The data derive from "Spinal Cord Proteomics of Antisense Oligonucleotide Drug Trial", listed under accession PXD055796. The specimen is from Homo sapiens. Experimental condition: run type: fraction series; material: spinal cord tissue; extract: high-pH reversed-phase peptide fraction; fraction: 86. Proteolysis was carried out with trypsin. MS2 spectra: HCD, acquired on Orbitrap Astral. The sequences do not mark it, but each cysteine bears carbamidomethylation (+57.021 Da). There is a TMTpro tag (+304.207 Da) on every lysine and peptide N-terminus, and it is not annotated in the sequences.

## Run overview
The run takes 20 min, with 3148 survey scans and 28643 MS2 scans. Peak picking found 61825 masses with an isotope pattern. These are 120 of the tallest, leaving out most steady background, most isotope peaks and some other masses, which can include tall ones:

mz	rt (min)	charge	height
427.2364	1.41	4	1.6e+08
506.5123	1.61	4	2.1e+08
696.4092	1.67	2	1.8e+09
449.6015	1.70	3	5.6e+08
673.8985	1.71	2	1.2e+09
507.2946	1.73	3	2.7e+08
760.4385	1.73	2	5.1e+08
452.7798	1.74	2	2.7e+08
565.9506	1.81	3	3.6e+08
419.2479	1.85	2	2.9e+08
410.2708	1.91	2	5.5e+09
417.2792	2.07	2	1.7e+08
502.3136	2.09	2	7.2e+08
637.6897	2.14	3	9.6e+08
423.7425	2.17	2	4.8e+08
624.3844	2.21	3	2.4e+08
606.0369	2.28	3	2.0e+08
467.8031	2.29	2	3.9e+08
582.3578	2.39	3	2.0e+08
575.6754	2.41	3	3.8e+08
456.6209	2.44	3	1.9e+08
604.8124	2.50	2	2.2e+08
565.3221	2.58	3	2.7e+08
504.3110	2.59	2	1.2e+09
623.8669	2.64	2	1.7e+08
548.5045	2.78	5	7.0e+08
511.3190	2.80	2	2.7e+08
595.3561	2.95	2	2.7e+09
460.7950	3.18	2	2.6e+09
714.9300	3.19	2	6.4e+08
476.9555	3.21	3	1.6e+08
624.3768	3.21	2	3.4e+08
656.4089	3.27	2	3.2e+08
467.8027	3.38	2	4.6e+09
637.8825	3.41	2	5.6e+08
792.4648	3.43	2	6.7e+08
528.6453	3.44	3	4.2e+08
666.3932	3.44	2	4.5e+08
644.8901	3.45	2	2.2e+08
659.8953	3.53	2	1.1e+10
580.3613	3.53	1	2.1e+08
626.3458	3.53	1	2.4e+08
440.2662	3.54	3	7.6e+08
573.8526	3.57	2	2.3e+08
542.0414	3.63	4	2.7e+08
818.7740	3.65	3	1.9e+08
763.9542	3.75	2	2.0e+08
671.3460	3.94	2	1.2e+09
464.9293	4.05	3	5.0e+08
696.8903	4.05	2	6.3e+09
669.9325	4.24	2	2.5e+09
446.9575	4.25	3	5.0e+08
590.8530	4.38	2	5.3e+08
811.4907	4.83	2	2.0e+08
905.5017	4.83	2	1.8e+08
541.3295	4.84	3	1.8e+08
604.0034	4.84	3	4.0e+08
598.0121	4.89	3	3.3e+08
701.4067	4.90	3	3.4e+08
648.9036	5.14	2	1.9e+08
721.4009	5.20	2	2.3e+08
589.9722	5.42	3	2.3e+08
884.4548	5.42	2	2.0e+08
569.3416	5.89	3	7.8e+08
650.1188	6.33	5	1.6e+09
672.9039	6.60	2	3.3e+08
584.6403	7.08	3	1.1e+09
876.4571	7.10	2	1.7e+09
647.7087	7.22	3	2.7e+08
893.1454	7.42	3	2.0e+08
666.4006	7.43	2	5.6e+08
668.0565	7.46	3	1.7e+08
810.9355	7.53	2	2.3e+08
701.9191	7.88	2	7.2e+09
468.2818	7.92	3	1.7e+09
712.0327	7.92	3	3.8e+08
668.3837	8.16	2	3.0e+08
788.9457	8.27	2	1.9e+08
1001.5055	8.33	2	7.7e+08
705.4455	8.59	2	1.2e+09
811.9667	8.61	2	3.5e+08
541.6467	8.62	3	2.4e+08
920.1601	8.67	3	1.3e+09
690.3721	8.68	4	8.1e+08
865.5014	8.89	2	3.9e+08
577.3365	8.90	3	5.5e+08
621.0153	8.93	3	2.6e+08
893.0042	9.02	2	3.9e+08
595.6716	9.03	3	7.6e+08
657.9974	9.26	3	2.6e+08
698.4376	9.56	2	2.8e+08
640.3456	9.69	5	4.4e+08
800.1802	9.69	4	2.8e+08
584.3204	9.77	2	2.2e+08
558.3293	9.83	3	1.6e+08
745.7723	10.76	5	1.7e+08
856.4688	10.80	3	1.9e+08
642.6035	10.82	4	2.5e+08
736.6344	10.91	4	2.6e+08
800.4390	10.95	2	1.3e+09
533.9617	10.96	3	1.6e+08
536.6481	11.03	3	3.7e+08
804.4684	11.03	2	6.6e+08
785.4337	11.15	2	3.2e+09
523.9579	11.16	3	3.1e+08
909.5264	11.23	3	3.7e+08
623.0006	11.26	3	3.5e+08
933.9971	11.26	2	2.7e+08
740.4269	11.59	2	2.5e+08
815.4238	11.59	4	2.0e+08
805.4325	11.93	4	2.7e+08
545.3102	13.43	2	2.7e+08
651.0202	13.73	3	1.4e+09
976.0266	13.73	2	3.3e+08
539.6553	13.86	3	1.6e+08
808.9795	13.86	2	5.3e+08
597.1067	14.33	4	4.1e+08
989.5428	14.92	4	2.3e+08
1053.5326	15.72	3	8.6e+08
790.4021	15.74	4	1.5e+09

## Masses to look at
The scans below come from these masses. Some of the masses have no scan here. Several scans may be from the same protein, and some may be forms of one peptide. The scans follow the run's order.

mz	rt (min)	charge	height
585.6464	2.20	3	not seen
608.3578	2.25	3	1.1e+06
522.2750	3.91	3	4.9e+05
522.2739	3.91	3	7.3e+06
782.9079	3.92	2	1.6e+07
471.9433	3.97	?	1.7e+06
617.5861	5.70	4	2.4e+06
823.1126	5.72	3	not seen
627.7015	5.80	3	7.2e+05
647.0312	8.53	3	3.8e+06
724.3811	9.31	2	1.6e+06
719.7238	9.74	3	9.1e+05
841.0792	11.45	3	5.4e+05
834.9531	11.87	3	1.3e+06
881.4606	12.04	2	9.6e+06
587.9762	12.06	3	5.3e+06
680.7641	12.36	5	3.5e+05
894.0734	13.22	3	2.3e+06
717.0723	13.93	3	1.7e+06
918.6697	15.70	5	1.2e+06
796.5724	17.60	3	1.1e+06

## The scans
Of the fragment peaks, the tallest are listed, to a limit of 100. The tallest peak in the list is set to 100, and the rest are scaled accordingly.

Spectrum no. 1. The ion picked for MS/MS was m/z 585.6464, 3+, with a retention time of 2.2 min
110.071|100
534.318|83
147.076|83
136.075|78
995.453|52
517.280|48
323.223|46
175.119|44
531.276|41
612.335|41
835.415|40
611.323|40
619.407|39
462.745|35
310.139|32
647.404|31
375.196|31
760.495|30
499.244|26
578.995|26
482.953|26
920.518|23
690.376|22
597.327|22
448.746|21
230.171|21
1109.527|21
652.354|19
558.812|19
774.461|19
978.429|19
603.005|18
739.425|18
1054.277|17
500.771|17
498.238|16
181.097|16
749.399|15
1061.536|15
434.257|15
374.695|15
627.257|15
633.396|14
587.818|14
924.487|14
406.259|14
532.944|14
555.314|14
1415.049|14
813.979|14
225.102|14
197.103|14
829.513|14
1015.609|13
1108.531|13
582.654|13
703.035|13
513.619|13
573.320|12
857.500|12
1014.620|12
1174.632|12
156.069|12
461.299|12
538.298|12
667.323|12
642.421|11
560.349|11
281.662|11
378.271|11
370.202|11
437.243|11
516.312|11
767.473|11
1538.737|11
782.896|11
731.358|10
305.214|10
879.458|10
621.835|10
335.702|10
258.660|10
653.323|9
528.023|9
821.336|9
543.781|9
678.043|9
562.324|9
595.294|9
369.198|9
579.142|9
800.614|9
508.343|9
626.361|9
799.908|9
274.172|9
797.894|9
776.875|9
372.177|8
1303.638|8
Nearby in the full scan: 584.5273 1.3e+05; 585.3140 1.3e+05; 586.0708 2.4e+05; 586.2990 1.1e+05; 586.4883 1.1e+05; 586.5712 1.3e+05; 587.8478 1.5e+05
Peptide: TQILCSHLEGHR
P(correct): 99%
From: Wolframin (WFS1, O76024)
Identified fragments: 175.119 (y1) | 369.198 (y3) | 498.238 (y4) | 611.323 (y5) | 374.695 (y6²⁺) | 835.415 (y7) | 995.453 (y8) | 1108.531 (y9) | 406.259 (b1) | 534.318 (b2) | 647.404 (b3) | 760.495 (b4) | 920.518 (b5) | 731.358 (y6-NH3) | 978.429 (y8-NH3) | 516.312 (b2-H2O) | 378.271 (a1) | 619.407 (a3) | 110.071 (imm H) | 305.214 (cleaved tag)

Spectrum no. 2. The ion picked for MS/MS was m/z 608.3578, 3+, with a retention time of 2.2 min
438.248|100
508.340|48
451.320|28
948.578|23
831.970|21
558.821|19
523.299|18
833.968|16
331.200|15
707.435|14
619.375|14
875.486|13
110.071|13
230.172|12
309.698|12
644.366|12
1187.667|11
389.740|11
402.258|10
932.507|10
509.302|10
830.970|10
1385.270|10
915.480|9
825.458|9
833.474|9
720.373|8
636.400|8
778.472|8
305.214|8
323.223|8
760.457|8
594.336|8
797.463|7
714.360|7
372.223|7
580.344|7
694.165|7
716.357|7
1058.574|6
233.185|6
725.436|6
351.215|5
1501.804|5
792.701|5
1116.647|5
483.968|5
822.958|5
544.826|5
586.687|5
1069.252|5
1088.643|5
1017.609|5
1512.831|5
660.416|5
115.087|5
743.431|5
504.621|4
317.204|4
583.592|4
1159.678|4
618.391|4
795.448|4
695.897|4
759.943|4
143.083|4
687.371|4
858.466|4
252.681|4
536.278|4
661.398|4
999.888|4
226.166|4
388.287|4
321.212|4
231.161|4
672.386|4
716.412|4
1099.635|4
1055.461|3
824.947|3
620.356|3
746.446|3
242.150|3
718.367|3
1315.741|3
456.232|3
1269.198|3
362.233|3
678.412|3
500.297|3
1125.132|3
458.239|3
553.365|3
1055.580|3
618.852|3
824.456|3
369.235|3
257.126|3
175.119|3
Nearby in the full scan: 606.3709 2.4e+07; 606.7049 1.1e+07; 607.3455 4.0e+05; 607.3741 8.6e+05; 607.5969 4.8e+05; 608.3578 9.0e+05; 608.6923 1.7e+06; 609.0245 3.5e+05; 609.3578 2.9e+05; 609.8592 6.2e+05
Peptide: RAEVN(+0.98)GLAAQGK
P(correct): 99%
From: Fructose-bisphosphate aldolase C (ALDOC, P09972)
Identified fragments: 451.320 (y1) | 226.166 (y1²⁺) | 508.340 (y2) | 636.400 (y3) | 707.435 (y4) | 778.472 (y5) | 389.740 (y5²⁺) | 948.578 (y7) | 231.161 (b1²⁺) | 661.398 (b3) | 331.200 (b3²⁺) | 760.457 (b4) | 875.486 (b5) | 438.248 (b5²⁺) | 932.507 (b6) | 523.299 (b7²⁺) | 1116.647 (b8) | 558.821 (b8²⁺) | 1187.667 (b9) | 594.336 (b9²⁺) | 1315.741 (b10) | 618.391 (y3-H2O) | 619.375 (y3-NH3) | 644.366 (b3-NH3) | 743.431 (b4-NH3) | 372.223 (b4-NH3²⁺) | 858.466 (b5-NH3) | 915.480 (b6-NH3) | 458.239 (b6-NH3²⁺) | 1088.643 (a8) | 1159.678 (a9) | 115.087 (int(AA-CO)) | 143.083 (int(AA)) | 242.150 (int(GLA)) | 257.126 (int(AQG)) | 305.214 (cleaved tag)

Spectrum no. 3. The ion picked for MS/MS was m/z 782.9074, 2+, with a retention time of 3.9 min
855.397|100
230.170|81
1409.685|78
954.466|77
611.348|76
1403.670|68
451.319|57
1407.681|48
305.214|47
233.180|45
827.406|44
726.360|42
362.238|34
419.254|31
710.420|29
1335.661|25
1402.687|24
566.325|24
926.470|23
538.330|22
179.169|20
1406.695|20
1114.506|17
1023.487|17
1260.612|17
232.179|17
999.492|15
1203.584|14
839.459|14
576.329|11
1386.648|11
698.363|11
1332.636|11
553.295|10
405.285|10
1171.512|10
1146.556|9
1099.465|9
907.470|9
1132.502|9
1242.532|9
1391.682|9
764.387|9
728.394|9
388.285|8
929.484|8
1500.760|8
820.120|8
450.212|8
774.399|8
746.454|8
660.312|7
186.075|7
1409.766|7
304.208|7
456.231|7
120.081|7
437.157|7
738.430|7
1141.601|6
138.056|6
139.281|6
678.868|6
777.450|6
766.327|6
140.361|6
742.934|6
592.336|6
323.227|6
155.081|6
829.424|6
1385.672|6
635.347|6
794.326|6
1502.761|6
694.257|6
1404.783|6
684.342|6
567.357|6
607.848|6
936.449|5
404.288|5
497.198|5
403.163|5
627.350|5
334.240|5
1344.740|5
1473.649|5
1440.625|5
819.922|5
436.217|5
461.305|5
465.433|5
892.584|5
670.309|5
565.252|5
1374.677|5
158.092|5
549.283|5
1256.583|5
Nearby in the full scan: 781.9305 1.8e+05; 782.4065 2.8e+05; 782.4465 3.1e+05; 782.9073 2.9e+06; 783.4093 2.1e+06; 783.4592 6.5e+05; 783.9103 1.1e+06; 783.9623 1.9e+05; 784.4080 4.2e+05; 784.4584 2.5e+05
Peptide: GGFCEVCK
P(correct): 99%
From: Prosaposin (PSAP, P07602)
Identified fragments: 451.319 (y1) | 611.348 (y2) | 710.420 (y3) | 839.459 (y4) | 999.492 (y5) | 1146.556 (y6) | 1203.584 (y7) | 362.238 (b1) | 419.254 (b2) | 566.325 (b3) | 726.360 (b4) | 855.397 (b5) | 954.466 (b6) | 1114.506 (b7) | 936.449 (b6-H2O) | 334.240 (a1) | 538.330 (a3) | 698.363 (a4) | 827.406 (a5) | 926.470 (a6) | 774.399 (parent-NH3²⁺) | 120.081 (imm F) | 305.214 (cleaved tag)

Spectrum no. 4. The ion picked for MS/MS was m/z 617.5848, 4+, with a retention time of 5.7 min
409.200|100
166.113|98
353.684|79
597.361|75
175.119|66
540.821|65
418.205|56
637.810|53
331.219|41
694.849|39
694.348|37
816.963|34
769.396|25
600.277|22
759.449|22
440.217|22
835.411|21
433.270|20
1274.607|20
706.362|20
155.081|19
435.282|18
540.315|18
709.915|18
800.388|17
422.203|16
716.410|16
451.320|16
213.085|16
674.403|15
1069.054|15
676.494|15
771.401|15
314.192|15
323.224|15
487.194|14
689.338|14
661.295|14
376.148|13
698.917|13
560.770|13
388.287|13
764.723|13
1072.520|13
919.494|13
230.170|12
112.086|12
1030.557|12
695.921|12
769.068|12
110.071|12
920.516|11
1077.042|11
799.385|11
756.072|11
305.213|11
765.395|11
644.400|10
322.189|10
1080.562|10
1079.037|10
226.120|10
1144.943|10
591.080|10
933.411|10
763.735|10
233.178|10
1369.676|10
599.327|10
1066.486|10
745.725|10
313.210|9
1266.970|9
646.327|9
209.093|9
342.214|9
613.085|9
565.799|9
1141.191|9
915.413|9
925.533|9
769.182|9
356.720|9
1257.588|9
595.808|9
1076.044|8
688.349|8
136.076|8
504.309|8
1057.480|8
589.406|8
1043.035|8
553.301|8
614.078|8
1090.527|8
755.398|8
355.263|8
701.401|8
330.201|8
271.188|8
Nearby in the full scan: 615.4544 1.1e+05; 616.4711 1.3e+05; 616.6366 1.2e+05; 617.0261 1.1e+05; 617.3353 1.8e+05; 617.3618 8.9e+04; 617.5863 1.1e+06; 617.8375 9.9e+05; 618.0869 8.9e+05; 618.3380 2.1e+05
Peptide: KMPDLPGAVDEPYDRR
P(correct): 99%
From: Kynurenine--oxoglutarate transaminase 1 (KYAT1, Q16773)
Identified fragments: 175.119 (y1) | 331.219 (y2) | 166.113 (y2²⁺) | 706.362 (y5) | 353.684 (y5²⁺) | 835.411 (y6) | 418.205 (y6²⁺) | 560.770 (y9²⁺) | 1274.607 (y11) | 637.810 (y11²⁺) | 694.348 (y12²⁺) | 800.388 (y14²⁺) | 540.821 (b4²⁺) | 597.361 (b5²⁺) | 674.403 (b7²⁺) | 709.915 (b8²⁺) | 759.449 (b9²⁺) | 816.963 (b10²⁺) | 1069.054 (b14²⁺) | 313.210 (y2-H2O) | 314.192 (y2-NH3) | 688.349 (y5-H2O) | 689.338 (y5-NH3) | 409.200 (y6-H2O²⁺) | 933.411 (y7-NH3) | 1257.588 (y11-NH3) | 1369.676 (y12-H2O) | 701.401 (b8-NH3²⁺) | 613.085 (parent-H2O⁴⁺) | 155.081 (int(PG)) | 213.085 (int(PD)) | 226.120 (int(PGA)) | 376.148 (int(PYD)) | 112.086 (imm R-NH3) | 136.076 (imm Y) | 305.213 (cleaved tag) | 694.849 (y12²⁺ M+1)

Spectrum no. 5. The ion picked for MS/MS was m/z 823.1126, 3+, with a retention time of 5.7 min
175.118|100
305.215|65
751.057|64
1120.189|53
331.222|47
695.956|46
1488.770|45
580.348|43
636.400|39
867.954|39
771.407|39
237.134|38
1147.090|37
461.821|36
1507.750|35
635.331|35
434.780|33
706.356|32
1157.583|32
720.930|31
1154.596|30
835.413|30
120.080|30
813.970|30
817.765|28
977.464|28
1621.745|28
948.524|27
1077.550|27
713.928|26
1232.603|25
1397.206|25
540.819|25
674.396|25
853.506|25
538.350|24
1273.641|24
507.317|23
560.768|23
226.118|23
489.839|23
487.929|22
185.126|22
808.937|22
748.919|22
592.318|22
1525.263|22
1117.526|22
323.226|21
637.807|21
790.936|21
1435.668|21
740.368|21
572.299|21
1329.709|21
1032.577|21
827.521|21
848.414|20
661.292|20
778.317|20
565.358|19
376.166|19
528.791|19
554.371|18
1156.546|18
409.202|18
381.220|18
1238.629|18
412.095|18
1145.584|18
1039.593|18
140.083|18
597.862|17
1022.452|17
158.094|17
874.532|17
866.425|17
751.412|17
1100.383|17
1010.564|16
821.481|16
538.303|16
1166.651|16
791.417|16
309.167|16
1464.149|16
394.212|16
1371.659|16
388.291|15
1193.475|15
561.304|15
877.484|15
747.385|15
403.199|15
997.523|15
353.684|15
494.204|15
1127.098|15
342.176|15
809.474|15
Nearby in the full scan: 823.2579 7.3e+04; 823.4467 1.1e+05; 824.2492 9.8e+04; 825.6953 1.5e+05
The same neutral mass as scan 4, in a different charge state and at about the same time. Recurring here: that scan's b7²⁺, y1, y2, y5, y5²⁺, y6, y9²⁺ and y11²⁺.
Peptide: KMPDLPGAVDEPYDRR
P(correct): 99%
From: Kynurenine--oxoglutarate transaminase 1 (KYAT1, Q16773)
Identified fragments: 175.118 (y1) | 331.222 (y2) | 706.356 (y5) | 353.684 (y5²⁺) | 835.413 (y6) | 560.768 (y9²⁺) | 637.807 (y11²⁺) | 434.780 (b2²⁺) | 540.819 (b4²⁺) | 674.396 (b7²⁺) | 1147.090 (b15²⁺) | 158.094 (y1-NH3) | 409.202 (y6-H2O²⁺) | 305.215 (cleaved tag)

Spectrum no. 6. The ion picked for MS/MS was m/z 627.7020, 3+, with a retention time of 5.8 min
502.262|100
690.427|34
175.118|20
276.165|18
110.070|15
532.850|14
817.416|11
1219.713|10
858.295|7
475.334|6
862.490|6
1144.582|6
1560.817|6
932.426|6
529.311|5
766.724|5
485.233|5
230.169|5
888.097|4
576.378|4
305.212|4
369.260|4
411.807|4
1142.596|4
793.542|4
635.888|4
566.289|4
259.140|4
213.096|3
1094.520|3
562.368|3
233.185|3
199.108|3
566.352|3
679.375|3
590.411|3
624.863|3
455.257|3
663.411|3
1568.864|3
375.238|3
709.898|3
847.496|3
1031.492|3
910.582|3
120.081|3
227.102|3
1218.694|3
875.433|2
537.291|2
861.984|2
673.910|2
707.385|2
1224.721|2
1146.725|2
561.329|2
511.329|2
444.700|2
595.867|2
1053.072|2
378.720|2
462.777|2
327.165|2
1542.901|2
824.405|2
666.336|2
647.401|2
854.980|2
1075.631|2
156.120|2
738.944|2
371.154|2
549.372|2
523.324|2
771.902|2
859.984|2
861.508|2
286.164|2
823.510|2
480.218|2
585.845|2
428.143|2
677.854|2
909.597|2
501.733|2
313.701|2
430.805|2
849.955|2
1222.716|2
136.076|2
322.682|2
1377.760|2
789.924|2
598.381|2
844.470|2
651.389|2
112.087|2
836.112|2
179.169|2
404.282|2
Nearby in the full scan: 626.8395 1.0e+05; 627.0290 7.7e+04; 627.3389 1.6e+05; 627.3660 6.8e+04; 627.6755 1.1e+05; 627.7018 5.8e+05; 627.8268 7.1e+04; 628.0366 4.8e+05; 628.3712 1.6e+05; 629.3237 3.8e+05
Peptide: KLVDSLDPETR
P(correct): 99%
From: Mitochondrial intermediate peptidase (MIPEP, Q99797)
Identified fragments: 175.118 (y1) | 276.165 (y2) | 502.262 (y4) | 817.416 (y7) | 932.426 (y8) | 1031.492 (y9) | 1144.582 (y10) | 369.260 (b1²⁺) | 475.334 (b3²⁺) | 532.850 (b4²⁺) | 690.427 (b7²⁺) | 738.944 (b8²⁺) | 259.140 (y2-NH3) | 485.233 (y4-NH3) | 199.108 (int(PE-CO)) | 227.102 (int(PE)) | 112.087 (imm R-NH3) | 305.212 (cleaved tag)

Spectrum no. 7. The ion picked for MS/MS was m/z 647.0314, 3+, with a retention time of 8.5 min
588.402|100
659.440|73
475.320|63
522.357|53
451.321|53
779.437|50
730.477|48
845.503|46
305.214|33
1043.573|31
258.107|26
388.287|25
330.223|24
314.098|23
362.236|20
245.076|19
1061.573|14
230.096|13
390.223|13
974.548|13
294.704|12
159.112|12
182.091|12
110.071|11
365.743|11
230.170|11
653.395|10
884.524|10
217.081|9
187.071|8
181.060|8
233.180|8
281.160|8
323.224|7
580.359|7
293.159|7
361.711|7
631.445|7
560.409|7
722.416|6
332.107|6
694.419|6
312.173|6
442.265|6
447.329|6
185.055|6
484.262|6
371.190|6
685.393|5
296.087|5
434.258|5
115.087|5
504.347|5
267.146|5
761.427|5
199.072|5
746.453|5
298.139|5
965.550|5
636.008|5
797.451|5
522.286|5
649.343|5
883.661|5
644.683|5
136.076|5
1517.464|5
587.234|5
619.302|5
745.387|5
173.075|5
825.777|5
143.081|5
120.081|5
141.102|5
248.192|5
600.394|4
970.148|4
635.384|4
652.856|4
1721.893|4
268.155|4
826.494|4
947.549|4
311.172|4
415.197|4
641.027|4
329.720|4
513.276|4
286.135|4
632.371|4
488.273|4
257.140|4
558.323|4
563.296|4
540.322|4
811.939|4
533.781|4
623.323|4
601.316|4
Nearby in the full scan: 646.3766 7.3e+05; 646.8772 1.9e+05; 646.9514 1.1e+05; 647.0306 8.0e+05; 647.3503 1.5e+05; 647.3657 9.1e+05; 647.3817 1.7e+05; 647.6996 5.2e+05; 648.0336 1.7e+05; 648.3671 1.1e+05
Peptide: GILAADESVGS(-18.01)MAK
P(correct): 85%
Next best: something unlisted - 15%
From: Fructose-bisphosphate aldolase C (ALDOC, P09972)
Identified fragments: 451.321 (y1) | 522.357 (y2) | 653.395 (y3) | 722.416 (y4) | 361.711 (y4²⁺) | 779.437 (y5) | 390.223 (y5²⁺) | 965.550 (y7) | 362.236 (b1) | 475.320 (b2) | 588.402 (b3) | 659.440 (b4) | 730.477 (b5) | 845.503 (b6) | 974.548 (b7) | 1061.573 (b8) | 504.347 (y2-H2O) | 635.384 (y3-H2O) | 761.427 (y5-H2O) | 1043.573 (b8-H2O) | 447.329 (a2) | 560.409 (a3) | 631.445 (a4) | 641.027 (parent-H2O³⁺) | 115.087 (int(AA-CO)) | 143.081 (int(AA)) | 187.071 (int(AD)) | 199.072 (int(ES-H2O)) | 217.081 (int(ES)) | 245.076 (int(DE)) | 258.107 (int(AAD)) | 314.098 (int(DES-H2O)) | 332.107 (int(DES)) | 371.190 (int(LAAD)) | 305.214 (cleaved tag)

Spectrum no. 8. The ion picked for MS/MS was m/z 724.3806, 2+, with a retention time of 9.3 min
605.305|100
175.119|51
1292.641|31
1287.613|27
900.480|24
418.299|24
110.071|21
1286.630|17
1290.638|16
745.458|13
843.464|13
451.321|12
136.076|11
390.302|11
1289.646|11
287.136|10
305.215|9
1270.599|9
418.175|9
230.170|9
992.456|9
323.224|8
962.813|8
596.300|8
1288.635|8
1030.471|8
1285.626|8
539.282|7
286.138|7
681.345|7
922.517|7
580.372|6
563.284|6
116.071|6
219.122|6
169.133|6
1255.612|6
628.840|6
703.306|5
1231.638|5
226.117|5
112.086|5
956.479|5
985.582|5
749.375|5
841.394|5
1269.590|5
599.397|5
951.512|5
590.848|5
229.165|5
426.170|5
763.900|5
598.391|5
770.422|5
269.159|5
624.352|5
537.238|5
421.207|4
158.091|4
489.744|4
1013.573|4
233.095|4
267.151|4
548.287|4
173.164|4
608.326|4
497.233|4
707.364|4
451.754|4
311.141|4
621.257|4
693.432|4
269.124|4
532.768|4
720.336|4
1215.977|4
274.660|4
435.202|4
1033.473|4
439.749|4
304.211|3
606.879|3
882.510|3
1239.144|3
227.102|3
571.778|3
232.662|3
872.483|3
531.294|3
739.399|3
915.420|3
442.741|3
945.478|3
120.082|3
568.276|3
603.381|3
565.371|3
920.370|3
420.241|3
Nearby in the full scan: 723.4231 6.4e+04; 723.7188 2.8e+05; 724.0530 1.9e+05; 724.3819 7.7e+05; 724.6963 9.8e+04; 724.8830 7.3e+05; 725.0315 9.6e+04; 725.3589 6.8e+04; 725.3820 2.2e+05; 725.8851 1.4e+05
Peptide: IFYDGIMER
P(correct): 99%
From: N-acetylaspartate synthetase (NAT8L, Q8N9F0)
Identified fragments: 175.119 (y1) | 435.202 (y3) | 548.287 (y4) | 605.305 (y5) | 720.336 (y6) | 1030.471 (y8) | 418.299 (b1) | 565.371 (b2) | 843.464 (b4) | 900.480 (b5) | 1013.573 (b6) | 158.091 (y1-NH3) | 287.136 (y2-NH3) | 418.175 (y3-NH3) | 703.306 (y6-NH3) | 390.302 (a1) | 872.483 (a5) | 286.138 (int(DGI)) | 112.086 (imm R-NH3) | 120.082 (imm F) | 136.076 (imm Y) | 305.215 (cleaved tag)

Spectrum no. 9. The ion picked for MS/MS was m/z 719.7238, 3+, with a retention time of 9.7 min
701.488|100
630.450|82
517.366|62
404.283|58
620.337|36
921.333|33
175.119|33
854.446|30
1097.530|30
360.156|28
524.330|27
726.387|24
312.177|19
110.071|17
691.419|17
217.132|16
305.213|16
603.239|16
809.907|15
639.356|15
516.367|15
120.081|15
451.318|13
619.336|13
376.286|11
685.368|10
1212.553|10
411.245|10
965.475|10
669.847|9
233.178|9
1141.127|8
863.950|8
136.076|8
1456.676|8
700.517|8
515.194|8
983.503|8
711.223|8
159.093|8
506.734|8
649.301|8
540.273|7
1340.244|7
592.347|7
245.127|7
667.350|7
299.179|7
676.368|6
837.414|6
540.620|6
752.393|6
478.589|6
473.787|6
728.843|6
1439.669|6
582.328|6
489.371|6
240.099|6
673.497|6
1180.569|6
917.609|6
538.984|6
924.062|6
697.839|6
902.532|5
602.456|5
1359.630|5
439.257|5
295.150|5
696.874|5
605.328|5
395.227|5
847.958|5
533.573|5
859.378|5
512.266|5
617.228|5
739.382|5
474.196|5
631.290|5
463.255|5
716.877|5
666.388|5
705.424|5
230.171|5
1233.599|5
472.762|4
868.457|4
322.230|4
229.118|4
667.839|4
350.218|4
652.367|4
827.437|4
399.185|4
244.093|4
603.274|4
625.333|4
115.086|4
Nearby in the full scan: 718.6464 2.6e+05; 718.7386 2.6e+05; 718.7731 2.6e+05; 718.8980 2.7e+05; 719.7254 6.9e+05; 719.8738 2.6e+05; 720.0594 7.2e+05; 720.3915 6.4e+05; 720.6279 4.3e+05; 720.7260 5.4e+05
Peptide: VILAPFDNEQSDLVHR
P(correct): 99%
From: 26S proteasome non-ATPase regulatory subunit 12 (PSMD12, O00232)
Identified fragments: 175.119 (y1) | 312.177 (y2) | 411.245 (y3) | 524.330 (y4) | 639.356 (y5) | 726.387 (y6) | 854.446 (y7) | 1097.530 (y9) | 1212.553 (y10) | 1359.630 (y11) | 1456.676 (y12) | 728.843 (y12²⁺) | 404.283 (b1) | 517.366 (b2) | 630.450 (b3) | 701.488 (b4) | 295.150 (y2-NH3) | 837.414 (y7-NH3) | 965.475 (y8-H2O) | 376.286 (a1) | 489.371 (a2) | 602.456 (a3) | 673.497 (a4) | 217.132 (int(PF-CO)) | 229.118 (int(DL)) | 244.093 (int(NE)) | 245.127 (int(PF)) | 350.218 (int(LVH)) | 360.156 (int(PFD)) | 474.196 (int(PFDN)) | 603.239 (int(PFDNE)) | 110.071 (imm H) | 120.081 (imm F) | 305.213 (cleaved tag)

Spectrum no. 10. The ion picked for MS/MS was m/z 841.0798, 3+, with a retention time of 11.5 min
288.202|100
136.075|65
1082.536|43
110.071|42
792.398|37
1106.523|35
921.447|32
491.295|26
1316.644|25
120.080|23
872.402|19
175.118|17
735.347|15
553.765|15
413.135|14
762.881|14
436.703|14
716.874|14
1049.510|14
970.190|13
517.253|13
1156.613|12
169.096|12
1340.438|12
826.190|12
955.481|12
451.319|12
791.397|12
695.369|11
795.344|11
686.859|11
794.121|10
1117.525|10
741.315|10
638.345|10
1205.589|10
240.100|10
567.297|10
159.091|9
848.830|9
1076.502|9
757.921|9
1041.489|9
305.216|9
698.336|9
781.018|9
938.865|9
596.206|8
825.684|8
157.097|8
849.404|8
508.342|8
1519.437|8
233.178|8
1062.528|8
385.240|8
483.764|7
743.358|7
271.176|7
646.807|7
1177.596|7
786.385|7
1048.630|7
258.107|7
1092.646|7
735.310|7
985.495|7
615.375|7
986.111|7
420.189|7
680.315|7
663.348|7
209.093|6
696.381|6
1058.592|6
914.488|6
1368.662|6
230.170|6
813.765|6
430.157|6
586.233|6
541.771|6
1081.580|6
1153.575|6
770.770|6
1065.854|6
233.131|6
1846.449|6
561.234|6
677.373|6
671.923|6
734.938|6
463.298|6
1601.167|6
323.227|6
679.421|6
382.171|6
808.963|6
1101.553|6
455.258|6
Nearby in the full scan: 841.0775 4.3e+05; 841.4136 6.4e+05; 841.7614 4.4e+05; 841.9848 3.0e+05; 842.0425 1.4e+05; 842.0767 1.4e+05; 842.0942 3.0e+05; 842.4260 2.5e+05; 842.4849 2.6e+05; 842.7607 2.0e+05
Peptide: WWDEQGVYAPLHSMNDLR
P(correct): 99%
From: Ubiquinone biosynthesis O-methyltransferase, mitochondrial (COQ3, Q9NZJ6)
Identified fragments: 175.118 (y1) | 288.202 (y2) | 735.347 (y6) | 872.402 (y7) | 436.703 (y7²⁺) | 985.495 (y8) | 1082.536 (y9) | 541.771 (y9²⁺) | 1153.575 (y10) | 1316.644 (y11) | 491.295 (b1) | 677.373 (b2) | 792.398 (b3) | 921.447 (b4) | 1049.510 (b5) | 1106.523 (b6) | 1205.589 (b7) | 1368.662 (b8) | 1117.525 (b16²⁺) | 271.176 (y2-NH3) | 463.298 (a1) | 1177.596 (a7) | 157.097 (int(GV)) | 169.096 (int(AP)) | 240.100 (int(EQ-H2O)) | 258.107 (int(EQ)) | 430.157 (int(DEQG)) | 680.315 (int(PLHSMN)) | 110.071 (imm H) | 136.075 (imm Y) | 159.091 (imm W) | 305.216 (cleaved tag)

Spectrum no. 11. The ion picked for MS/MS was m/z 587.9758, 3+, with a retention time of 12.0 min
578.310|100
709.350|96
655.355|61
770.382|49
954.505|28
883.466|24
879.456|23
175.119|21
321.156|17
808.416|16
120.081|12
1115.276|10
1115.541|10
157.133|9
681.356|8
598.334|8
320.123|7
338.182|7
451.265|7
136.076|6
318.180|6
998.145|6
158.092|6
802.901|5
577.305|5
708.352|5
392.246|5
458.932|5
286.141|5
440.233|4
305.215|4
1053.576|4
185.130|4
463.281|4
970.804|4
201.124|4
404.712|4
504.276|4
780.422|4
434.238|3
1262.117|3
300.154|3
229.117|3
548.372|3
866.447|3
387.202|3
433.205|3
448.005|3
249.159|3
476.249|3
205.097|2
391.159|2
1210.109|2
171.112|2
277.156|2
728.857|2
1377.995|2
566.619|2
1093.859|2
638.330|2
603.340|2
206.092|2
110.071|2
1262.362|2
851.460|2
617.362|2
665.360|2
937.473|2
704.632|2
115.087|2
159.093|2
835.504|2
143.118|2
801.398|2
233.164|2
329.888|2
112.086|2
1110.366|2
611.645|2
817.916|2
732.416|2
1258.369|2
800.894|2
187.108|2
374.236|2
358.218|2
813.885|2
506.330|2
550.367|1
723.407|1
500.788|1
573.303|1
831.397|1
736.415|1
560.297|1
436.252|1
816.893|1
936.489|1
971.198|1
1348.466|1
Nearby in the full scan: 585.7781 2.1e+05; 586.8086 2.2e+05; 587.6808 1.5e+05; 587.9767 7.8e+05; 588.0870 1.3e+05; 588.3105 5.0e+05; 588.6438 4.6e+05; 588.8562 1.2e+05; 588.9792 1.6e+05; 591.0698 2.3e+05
Peptide: SADMVALDGFIYR
P(correct): 99%
From: Kelch repeat and BTB domain-containing protein 11 (KBTBD11, O94819)
Identified fragments: 175.119 (y1) | 338.182 (y2) | 451.265 (y3) | 598.334 (y4) | 655.355 (y5) | 770.382 (y6) | 883.466 (y7) | 954.505 (y8) | 1053.576 (y9) | 392.246 (b1) | 463.281 (b2) | 578.310 (b3) | 709.350 (b4) | 808.416 (b5) | 879.456 (b6) | 158.092 (y1-NH3) | 321.156 (y2-NH3) | 434.238 (y3-NH3) | 638.330 (y5-NH3) | 866.447 (y7-NH3) | 936.489 (y8-H2O) | 937.473 (y8-NH3) | 560.297 (b3-H2O) | 681.356 (a4) | 780.422 (a5) | 851.460 (a6) | 143.118 (int(VA-CO)) | 157.133 (int(AL-CO)) | 171.112 (int(VA)) | 185.130 (int(AL)) | 201.124 (int(LD-CO)) | 205.097 (int(GF)) | 229.117 (int(LD)) | 249.159 (int(IY-CO)) | 277.156 (int(IY)) | 286.141 (int(LDG)) | 300.154 (int(ALD)) | 318.180 (int(GFI)) | 320.123 (int(DGF)) | 433.205 (int(LDGF)) | 112.086 (imm R-NH3) | 120.081 (imm F) | 136.076 (imm Y) | 305.215 (cleaved tag)

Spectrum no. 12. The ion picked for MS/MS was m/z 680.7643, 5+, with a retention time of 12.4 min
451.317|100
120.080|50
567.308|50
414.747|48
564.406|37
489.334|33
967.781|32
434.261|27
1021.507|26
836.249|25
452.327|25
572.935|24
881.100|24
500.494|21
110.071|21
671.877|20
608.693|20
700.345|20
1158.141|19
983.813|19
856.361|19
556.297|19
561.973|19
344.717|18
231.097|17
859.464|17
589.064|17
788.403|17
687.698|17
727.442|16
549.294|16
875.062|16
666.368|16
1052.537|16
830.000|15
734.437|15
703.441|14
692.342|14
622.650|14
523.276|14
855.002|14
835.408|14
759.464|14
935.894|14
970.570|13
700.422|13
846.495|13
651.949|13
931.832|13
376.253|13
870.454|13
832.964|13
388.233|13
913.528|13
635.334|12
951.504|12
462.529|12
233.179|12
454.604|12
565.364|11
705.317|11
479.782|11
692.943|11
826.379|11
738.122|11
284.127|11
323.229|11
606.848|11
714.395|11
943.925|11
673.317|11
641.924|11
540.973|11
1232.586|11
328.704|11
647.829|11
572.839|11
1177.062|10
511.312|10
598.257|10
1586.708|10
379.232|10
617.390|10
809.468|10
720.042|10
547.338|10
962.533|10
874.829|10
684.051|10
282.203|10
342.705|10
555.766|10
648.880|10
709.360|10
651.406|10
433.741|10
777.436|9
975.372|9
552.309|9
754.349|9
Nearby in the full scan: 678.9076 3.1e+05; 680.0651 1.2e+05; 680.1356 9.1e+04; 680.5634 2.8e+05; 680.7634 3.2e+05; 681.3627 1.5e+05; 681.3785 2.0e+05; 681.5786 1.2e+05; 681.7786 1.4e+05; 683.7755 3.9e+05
Peptide: ALQASALNAWRGQRDN(+0.98)AGAATEEFIK selected as M+2
P(correct): 40%
Next best: ALQASALN(+0.98)AWRGQRDNAGAATEEFIK selected as M+2 - 20%; ALQASALNAWRGQ(+0.98)RDNAGAATEEFIK selected as M+2 - 10%; ALQASALNAWRGQRDNAGAATEEFIK selected as M+3 - 5%; something unlisted - 25%
The 1 Da shift has two readings: isotope or deamidation.
From: Fructose-bisphosphate aldolase C (ALDOC, P09972), if the peptide is right
Identified fragments (first sequence): 451.317 (y1) | 564.406 (y2) | 606.848 (y8²⁺) | 376.253 (b1) | 489.334 (b2) | 617.390 (b3) | 846.495 (b6) | 120.080 (imm F)

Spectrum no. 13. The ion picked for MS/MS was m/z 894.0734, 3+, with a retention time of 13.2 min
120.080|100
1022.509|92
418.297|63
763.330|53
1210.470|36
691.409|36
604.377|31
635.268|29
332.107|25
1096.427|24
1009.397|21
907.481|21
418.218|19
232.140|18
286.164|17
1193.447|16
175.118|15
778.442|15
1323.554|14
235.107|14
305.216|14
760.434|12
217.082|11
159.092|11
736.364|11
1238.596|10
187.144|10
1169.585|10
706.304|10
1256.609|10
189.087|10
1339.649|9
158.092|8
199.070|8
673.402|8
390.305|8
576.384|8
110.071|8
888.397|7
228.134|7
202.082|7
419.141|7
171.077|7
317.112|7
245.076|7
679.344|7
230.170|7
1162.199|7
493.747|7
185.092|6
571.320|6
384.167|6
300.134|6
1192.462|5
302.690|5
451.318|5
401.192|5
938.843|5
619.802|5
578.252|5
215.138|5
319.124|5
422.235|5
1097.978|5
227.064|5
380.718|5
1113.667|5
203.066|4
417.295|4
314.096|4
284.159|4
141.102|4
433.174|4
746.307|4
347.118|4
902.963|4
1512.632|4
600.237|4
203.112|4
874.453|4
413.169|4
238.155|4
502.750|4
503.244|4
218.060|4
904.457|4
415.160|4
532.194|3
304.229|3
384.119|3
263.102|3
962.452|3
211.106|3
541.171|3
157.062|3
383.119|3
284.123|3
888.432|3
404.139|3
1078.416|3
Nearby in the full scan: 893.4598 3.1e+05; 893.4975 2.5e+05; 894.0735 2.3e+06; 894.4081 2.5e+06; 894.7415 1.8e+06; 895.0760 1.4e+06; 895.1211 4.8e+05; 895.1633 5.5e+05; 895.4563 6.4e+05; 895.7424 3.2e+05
Peptide: LWSSEDFSTLNSDMGAGCWGR
P(correct): 99%
From: Galactocerebrosidase (GALC, P54803)
Identified fragments: 175.118 (y1) | 232.140 (y2) | 418.218 (y3) | 578.252 (y4) | 635.268 (y5) | 706.304 (y6) | 763.330 (y7) | 1009.397 (y9) | 1096.427 (y10) | 1210.470 (y11) | 1323.554 (y12) | 418.297 (b1) | 604.377 (b2) | 691.409 (b3) | 778.442 (b4) | 907.481 (b5) | 1022.509 (b6) | 1169.585 (b7) | 1256.609 (b8) | 158.092 (y1-NH3) | 401.192 (y3-NH3) | 746.307 (y7-NH3) | 1078.416 (y10-H2O) | 1192.462 (y11-H2O) | 1193.447 (y11-NH3) | 673.402 (b3-H2O) | 760.434 (b4-H2O) | 1238.596 (b8-H2O) | 1339.649 (b9-H2O) | 390.305 (a1) | 576.384 (a2) | 888.397 (parent-NH3³⁺) | 171.077 (int(ST-H2O)) | 187.144 (int(TL-CO)) | 189.087 (int(ST)) | 199.070 (int(SE-H2O)) | 202.082 (int(NS)) | 203.066 (int(SD)) | 215.138 (int(TL)) | 217.082 (int(SE)) | 218.060 (int(GC)) | 227.064 (int(ED-H2O)) | 228.134 (int(LN)) | 235.107 (int(FS)) | 245.076 (int(ED)) | 263.102 (int(DF)) | 314.096 (int(SED-H2O)) | 319.124 (int(CW-CO)) | 332.107 (int(SED)) | 347.118 (int(CW)) | 404.139 (int(GCW)) | 419.141 (int(SSED)) | 120.080 (imm F) | 159.092 (imm W) | 305.216 (cleaved tag)

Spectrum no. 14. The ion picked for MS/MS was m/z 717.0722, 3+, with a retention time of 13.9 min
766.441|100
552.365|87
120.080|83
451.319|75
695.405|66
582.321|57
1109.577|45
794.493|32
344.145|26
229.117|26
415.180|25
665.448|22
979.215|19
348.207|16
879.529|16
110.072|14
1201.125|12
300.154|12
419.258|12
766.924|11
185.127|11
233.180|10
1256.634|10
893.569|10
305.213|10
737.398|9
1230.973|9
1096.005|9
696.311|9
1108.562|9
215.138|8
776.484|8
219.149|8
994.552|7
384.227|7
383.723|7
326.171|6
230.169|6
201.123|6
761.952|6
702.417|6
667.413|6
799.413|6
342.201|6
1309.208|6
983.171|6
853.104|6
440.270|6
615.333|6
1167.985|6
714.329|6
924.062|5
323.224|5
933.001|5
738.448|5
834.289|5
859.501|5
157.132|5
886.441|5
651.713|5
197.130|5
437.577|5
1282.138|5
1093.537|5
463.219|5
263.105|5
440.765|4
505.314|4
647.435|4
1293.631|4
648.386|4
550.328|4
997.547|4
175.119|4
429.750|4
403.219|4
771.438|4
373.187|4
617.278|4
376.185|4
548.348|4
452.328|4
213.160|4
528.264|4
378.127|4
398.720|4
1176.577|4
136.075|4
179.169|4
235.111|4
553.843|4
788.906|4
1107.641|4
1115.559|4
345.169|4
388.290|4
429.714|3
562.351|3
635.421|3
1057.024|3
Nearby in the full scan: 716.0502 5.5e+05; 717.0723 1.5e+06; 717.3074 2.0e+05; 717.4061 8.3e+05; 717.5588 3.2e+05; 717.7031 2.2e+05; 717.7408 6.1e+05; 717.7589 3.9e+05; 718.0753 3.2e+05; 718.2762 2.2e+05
Peptide: NYIALDDFVEITK
P(correct): 99%
From: Wolframin (WFS1, O76024)
Identified fragments: 451.319 (y1) | 552.365 (y2) | 665.448 (y3) | 794.493 (y4) | 893.569 (y5) | 419.258 (b1) | 582.321 (b2) | 695.405 (b3) | 766.441 (b4) | 879.529 (b5) | 994.552 (b6) | 1109.577 (b7) | 1256.634 (b8) | 647.435 (y3-H2O) | 776.484 (y4-H2O) | 667.413 (a3) | 738.448 (a4) | 157.132 (int(IA-CO)) | 185.127 (int(IA)) | 197.130 (int(IT-H2O)) | 201.123 (int(LD-CO)) | 215.138 (int(IT)) | 229.117 (int(LD)) | 300.154 (int(ALD)) | 342.201 (int(VEI)) | 344.145 (int(LDD)) | 376.185 (int(FVE)) | 378.127 (int(DDF)) | 415.180 (int(ALDD)) | 120.080 (imm F) | 136.075 (imm Y) | 305.213 (cleaved tag)

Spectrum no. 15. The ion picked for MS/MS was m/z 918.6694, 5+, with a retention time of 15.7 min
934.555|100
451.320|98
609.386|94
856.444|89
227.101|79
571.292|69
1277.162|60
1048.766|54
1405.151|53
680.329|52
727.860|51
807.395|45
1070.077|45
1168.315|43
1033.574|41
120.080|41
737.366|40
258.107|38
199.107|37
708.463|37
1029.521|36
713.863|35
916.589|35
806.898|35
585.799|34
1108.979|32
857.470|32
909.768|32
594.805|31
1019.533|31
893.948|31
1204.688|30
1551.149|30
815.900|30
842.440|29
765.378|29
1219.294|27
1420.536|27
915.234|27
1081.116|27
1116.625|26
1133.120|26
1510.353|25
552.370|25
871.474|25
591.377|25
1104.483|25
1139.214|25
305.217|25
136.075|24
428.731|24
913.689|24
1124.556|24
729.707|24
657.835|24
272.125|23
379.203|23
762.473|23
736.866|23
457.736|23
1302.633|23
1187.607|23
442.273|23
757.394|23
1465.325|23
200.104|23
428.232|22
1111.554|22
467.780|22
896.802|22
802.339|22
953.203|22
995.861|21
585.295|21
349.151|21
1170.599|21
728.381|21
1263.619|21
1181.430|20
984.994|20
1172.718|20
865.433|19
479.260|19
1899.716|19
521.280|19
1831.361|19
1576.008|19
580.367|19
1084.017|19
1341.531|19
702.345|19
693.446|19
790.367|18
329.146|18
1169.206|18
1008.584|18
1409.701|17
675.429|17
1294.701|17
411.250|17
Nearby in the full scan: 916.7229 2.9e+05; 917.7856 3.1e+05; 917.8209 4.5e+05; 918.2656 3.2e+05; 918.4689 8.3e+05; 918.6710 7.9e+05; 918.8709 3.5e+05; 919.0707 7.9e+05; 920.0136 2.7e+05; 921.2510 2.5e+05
Peptide: HEWVTTEN(+0.98)GIGTVGISNFAQEALGDVVYCSLPEVGTK selected as M+2
P(correct): 90%
From: Glycine cleavage system H protein, mitochondrial (GCSH, P23434)
Identified fragments: 451.320 (y1) | 552.370 (y2) | 609.386 (y3) | 708.463 (y4) | 934.555 (y6) | 467.780 (y6²⁺) | 1294.701 (y9) | 1170.599 (y19²⁺) | 442.273 (b1) | 757.394 (b3) | 379.203 (b3²⁺) | 428.731 (b4²⁺) | 479.260 (b5²⁺) | 1187.607 (b7) | 1302.633 (b8) | 680.329 (b9²⁺) | 736.866 (b10²⁺) | 765.378 (b11²⁺) | 815.900 (b12²⁺) | 865.433 (b13²⁺) | 893.948 (b14²⁺) | 1124.556 (b18²⁺) | 591.377 (y3-H2O) | 585.295 (b7-H2O²⁺) | 727.860 (b10-H2O²⁺) | 806.898 (b12-H2O²⁺) | 807.395 (b12-NH3²⁺) | 856.444 (b13-H2O²⁺) | 984.994 (b16-H2O²⁺) | 272.125 (int(GDV)) | 329.146 (int(AQE)) | 349.151 (int(SNF)) | 120.080 (imm F) | 136.075 (imm Y) | 585.799 (b7-H2O²⁺ M+1) | 737.366 (b10²⁺ M+1)

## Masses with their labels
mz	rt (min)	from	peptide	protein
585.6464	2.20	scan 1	TQILCSHLEGHR	WFS1
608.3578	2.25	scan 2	RAEVN(+0.98)GLAAQGK	ALDOC
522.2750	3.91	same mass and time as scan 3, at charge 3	GGFCEVCK	PSAP
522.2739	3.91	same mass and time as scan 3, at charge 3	GGFCEVCK	PSAP
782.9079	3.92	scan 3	GGFCEVCK	PSAP
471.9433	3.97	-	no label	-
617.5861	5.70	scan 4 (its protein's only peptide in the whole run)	KMPDLPGAVDEPYDRR	KYAT1 (rests on one peptide)
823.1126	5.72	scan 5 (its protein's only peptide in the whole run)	KMPDLPGAVDEPYDRR	KYAT1 (rests on one peptide)
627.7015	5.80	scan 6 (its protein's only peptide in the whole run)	KLVDSLDPETR	MIPEP (rests on one peptide)
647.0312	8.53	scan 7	GILAADESVGS(-18.01)MAK	ALDOC
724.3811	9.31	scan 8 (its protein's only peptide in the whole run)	IFYDGIMER	NAT8L (rests on one peptide)
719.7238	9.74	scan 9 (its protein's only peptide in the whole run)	VILAPFDNEQSDLVHR	PSMD12 (rests on one peptide)
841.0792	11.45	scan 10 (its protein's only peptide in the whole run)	WWDEQGVYAPLHSMNDLR	COQ3 (rests on one peptide)
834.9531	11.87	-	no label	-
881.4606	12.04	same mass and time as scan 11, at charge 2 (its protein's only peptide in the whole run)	SADMVALDGFIYR	KBTBD11 (rests on one peptide)
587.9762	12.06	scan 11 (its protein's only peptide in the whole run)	SADMVALDGFIYR	KBTBD11 (rests on one peptide)
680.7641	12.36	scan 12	ALQASALNAWRGQRDN(+0.98)AGAATEEFIK selected as M+2 (only a guess)	ALDOC, if the peptide is right
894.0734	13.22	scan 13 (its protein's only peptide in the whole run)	LWSSEDFSTLNSDMGAGCWGR	GALC (rests on one peptide)
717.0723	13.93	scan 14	NYIALDDFVEITK	WFS1
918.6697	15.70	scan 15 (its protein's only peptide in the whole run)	HEWVTTEN(+0.98)GIGTVGISNFAQEALGDVVYCSLPEVGTK selected as M+2	GCSH (rests on one peptide)
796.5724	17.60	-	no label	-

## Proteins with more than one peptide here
- Scans 1 and 14: 2 peptides of Wolframin (WFS1, O76024). These scans cover residues 240-252 and 686-697 of its 890 residues.
- Scans 2 and 7: 2 peptides of Fructose-bisphosphate aldolase C (ALDOC, P09972). These scans cover residues 29-42 and 331-342 of its 364 residues. Scan 12 may belong here too.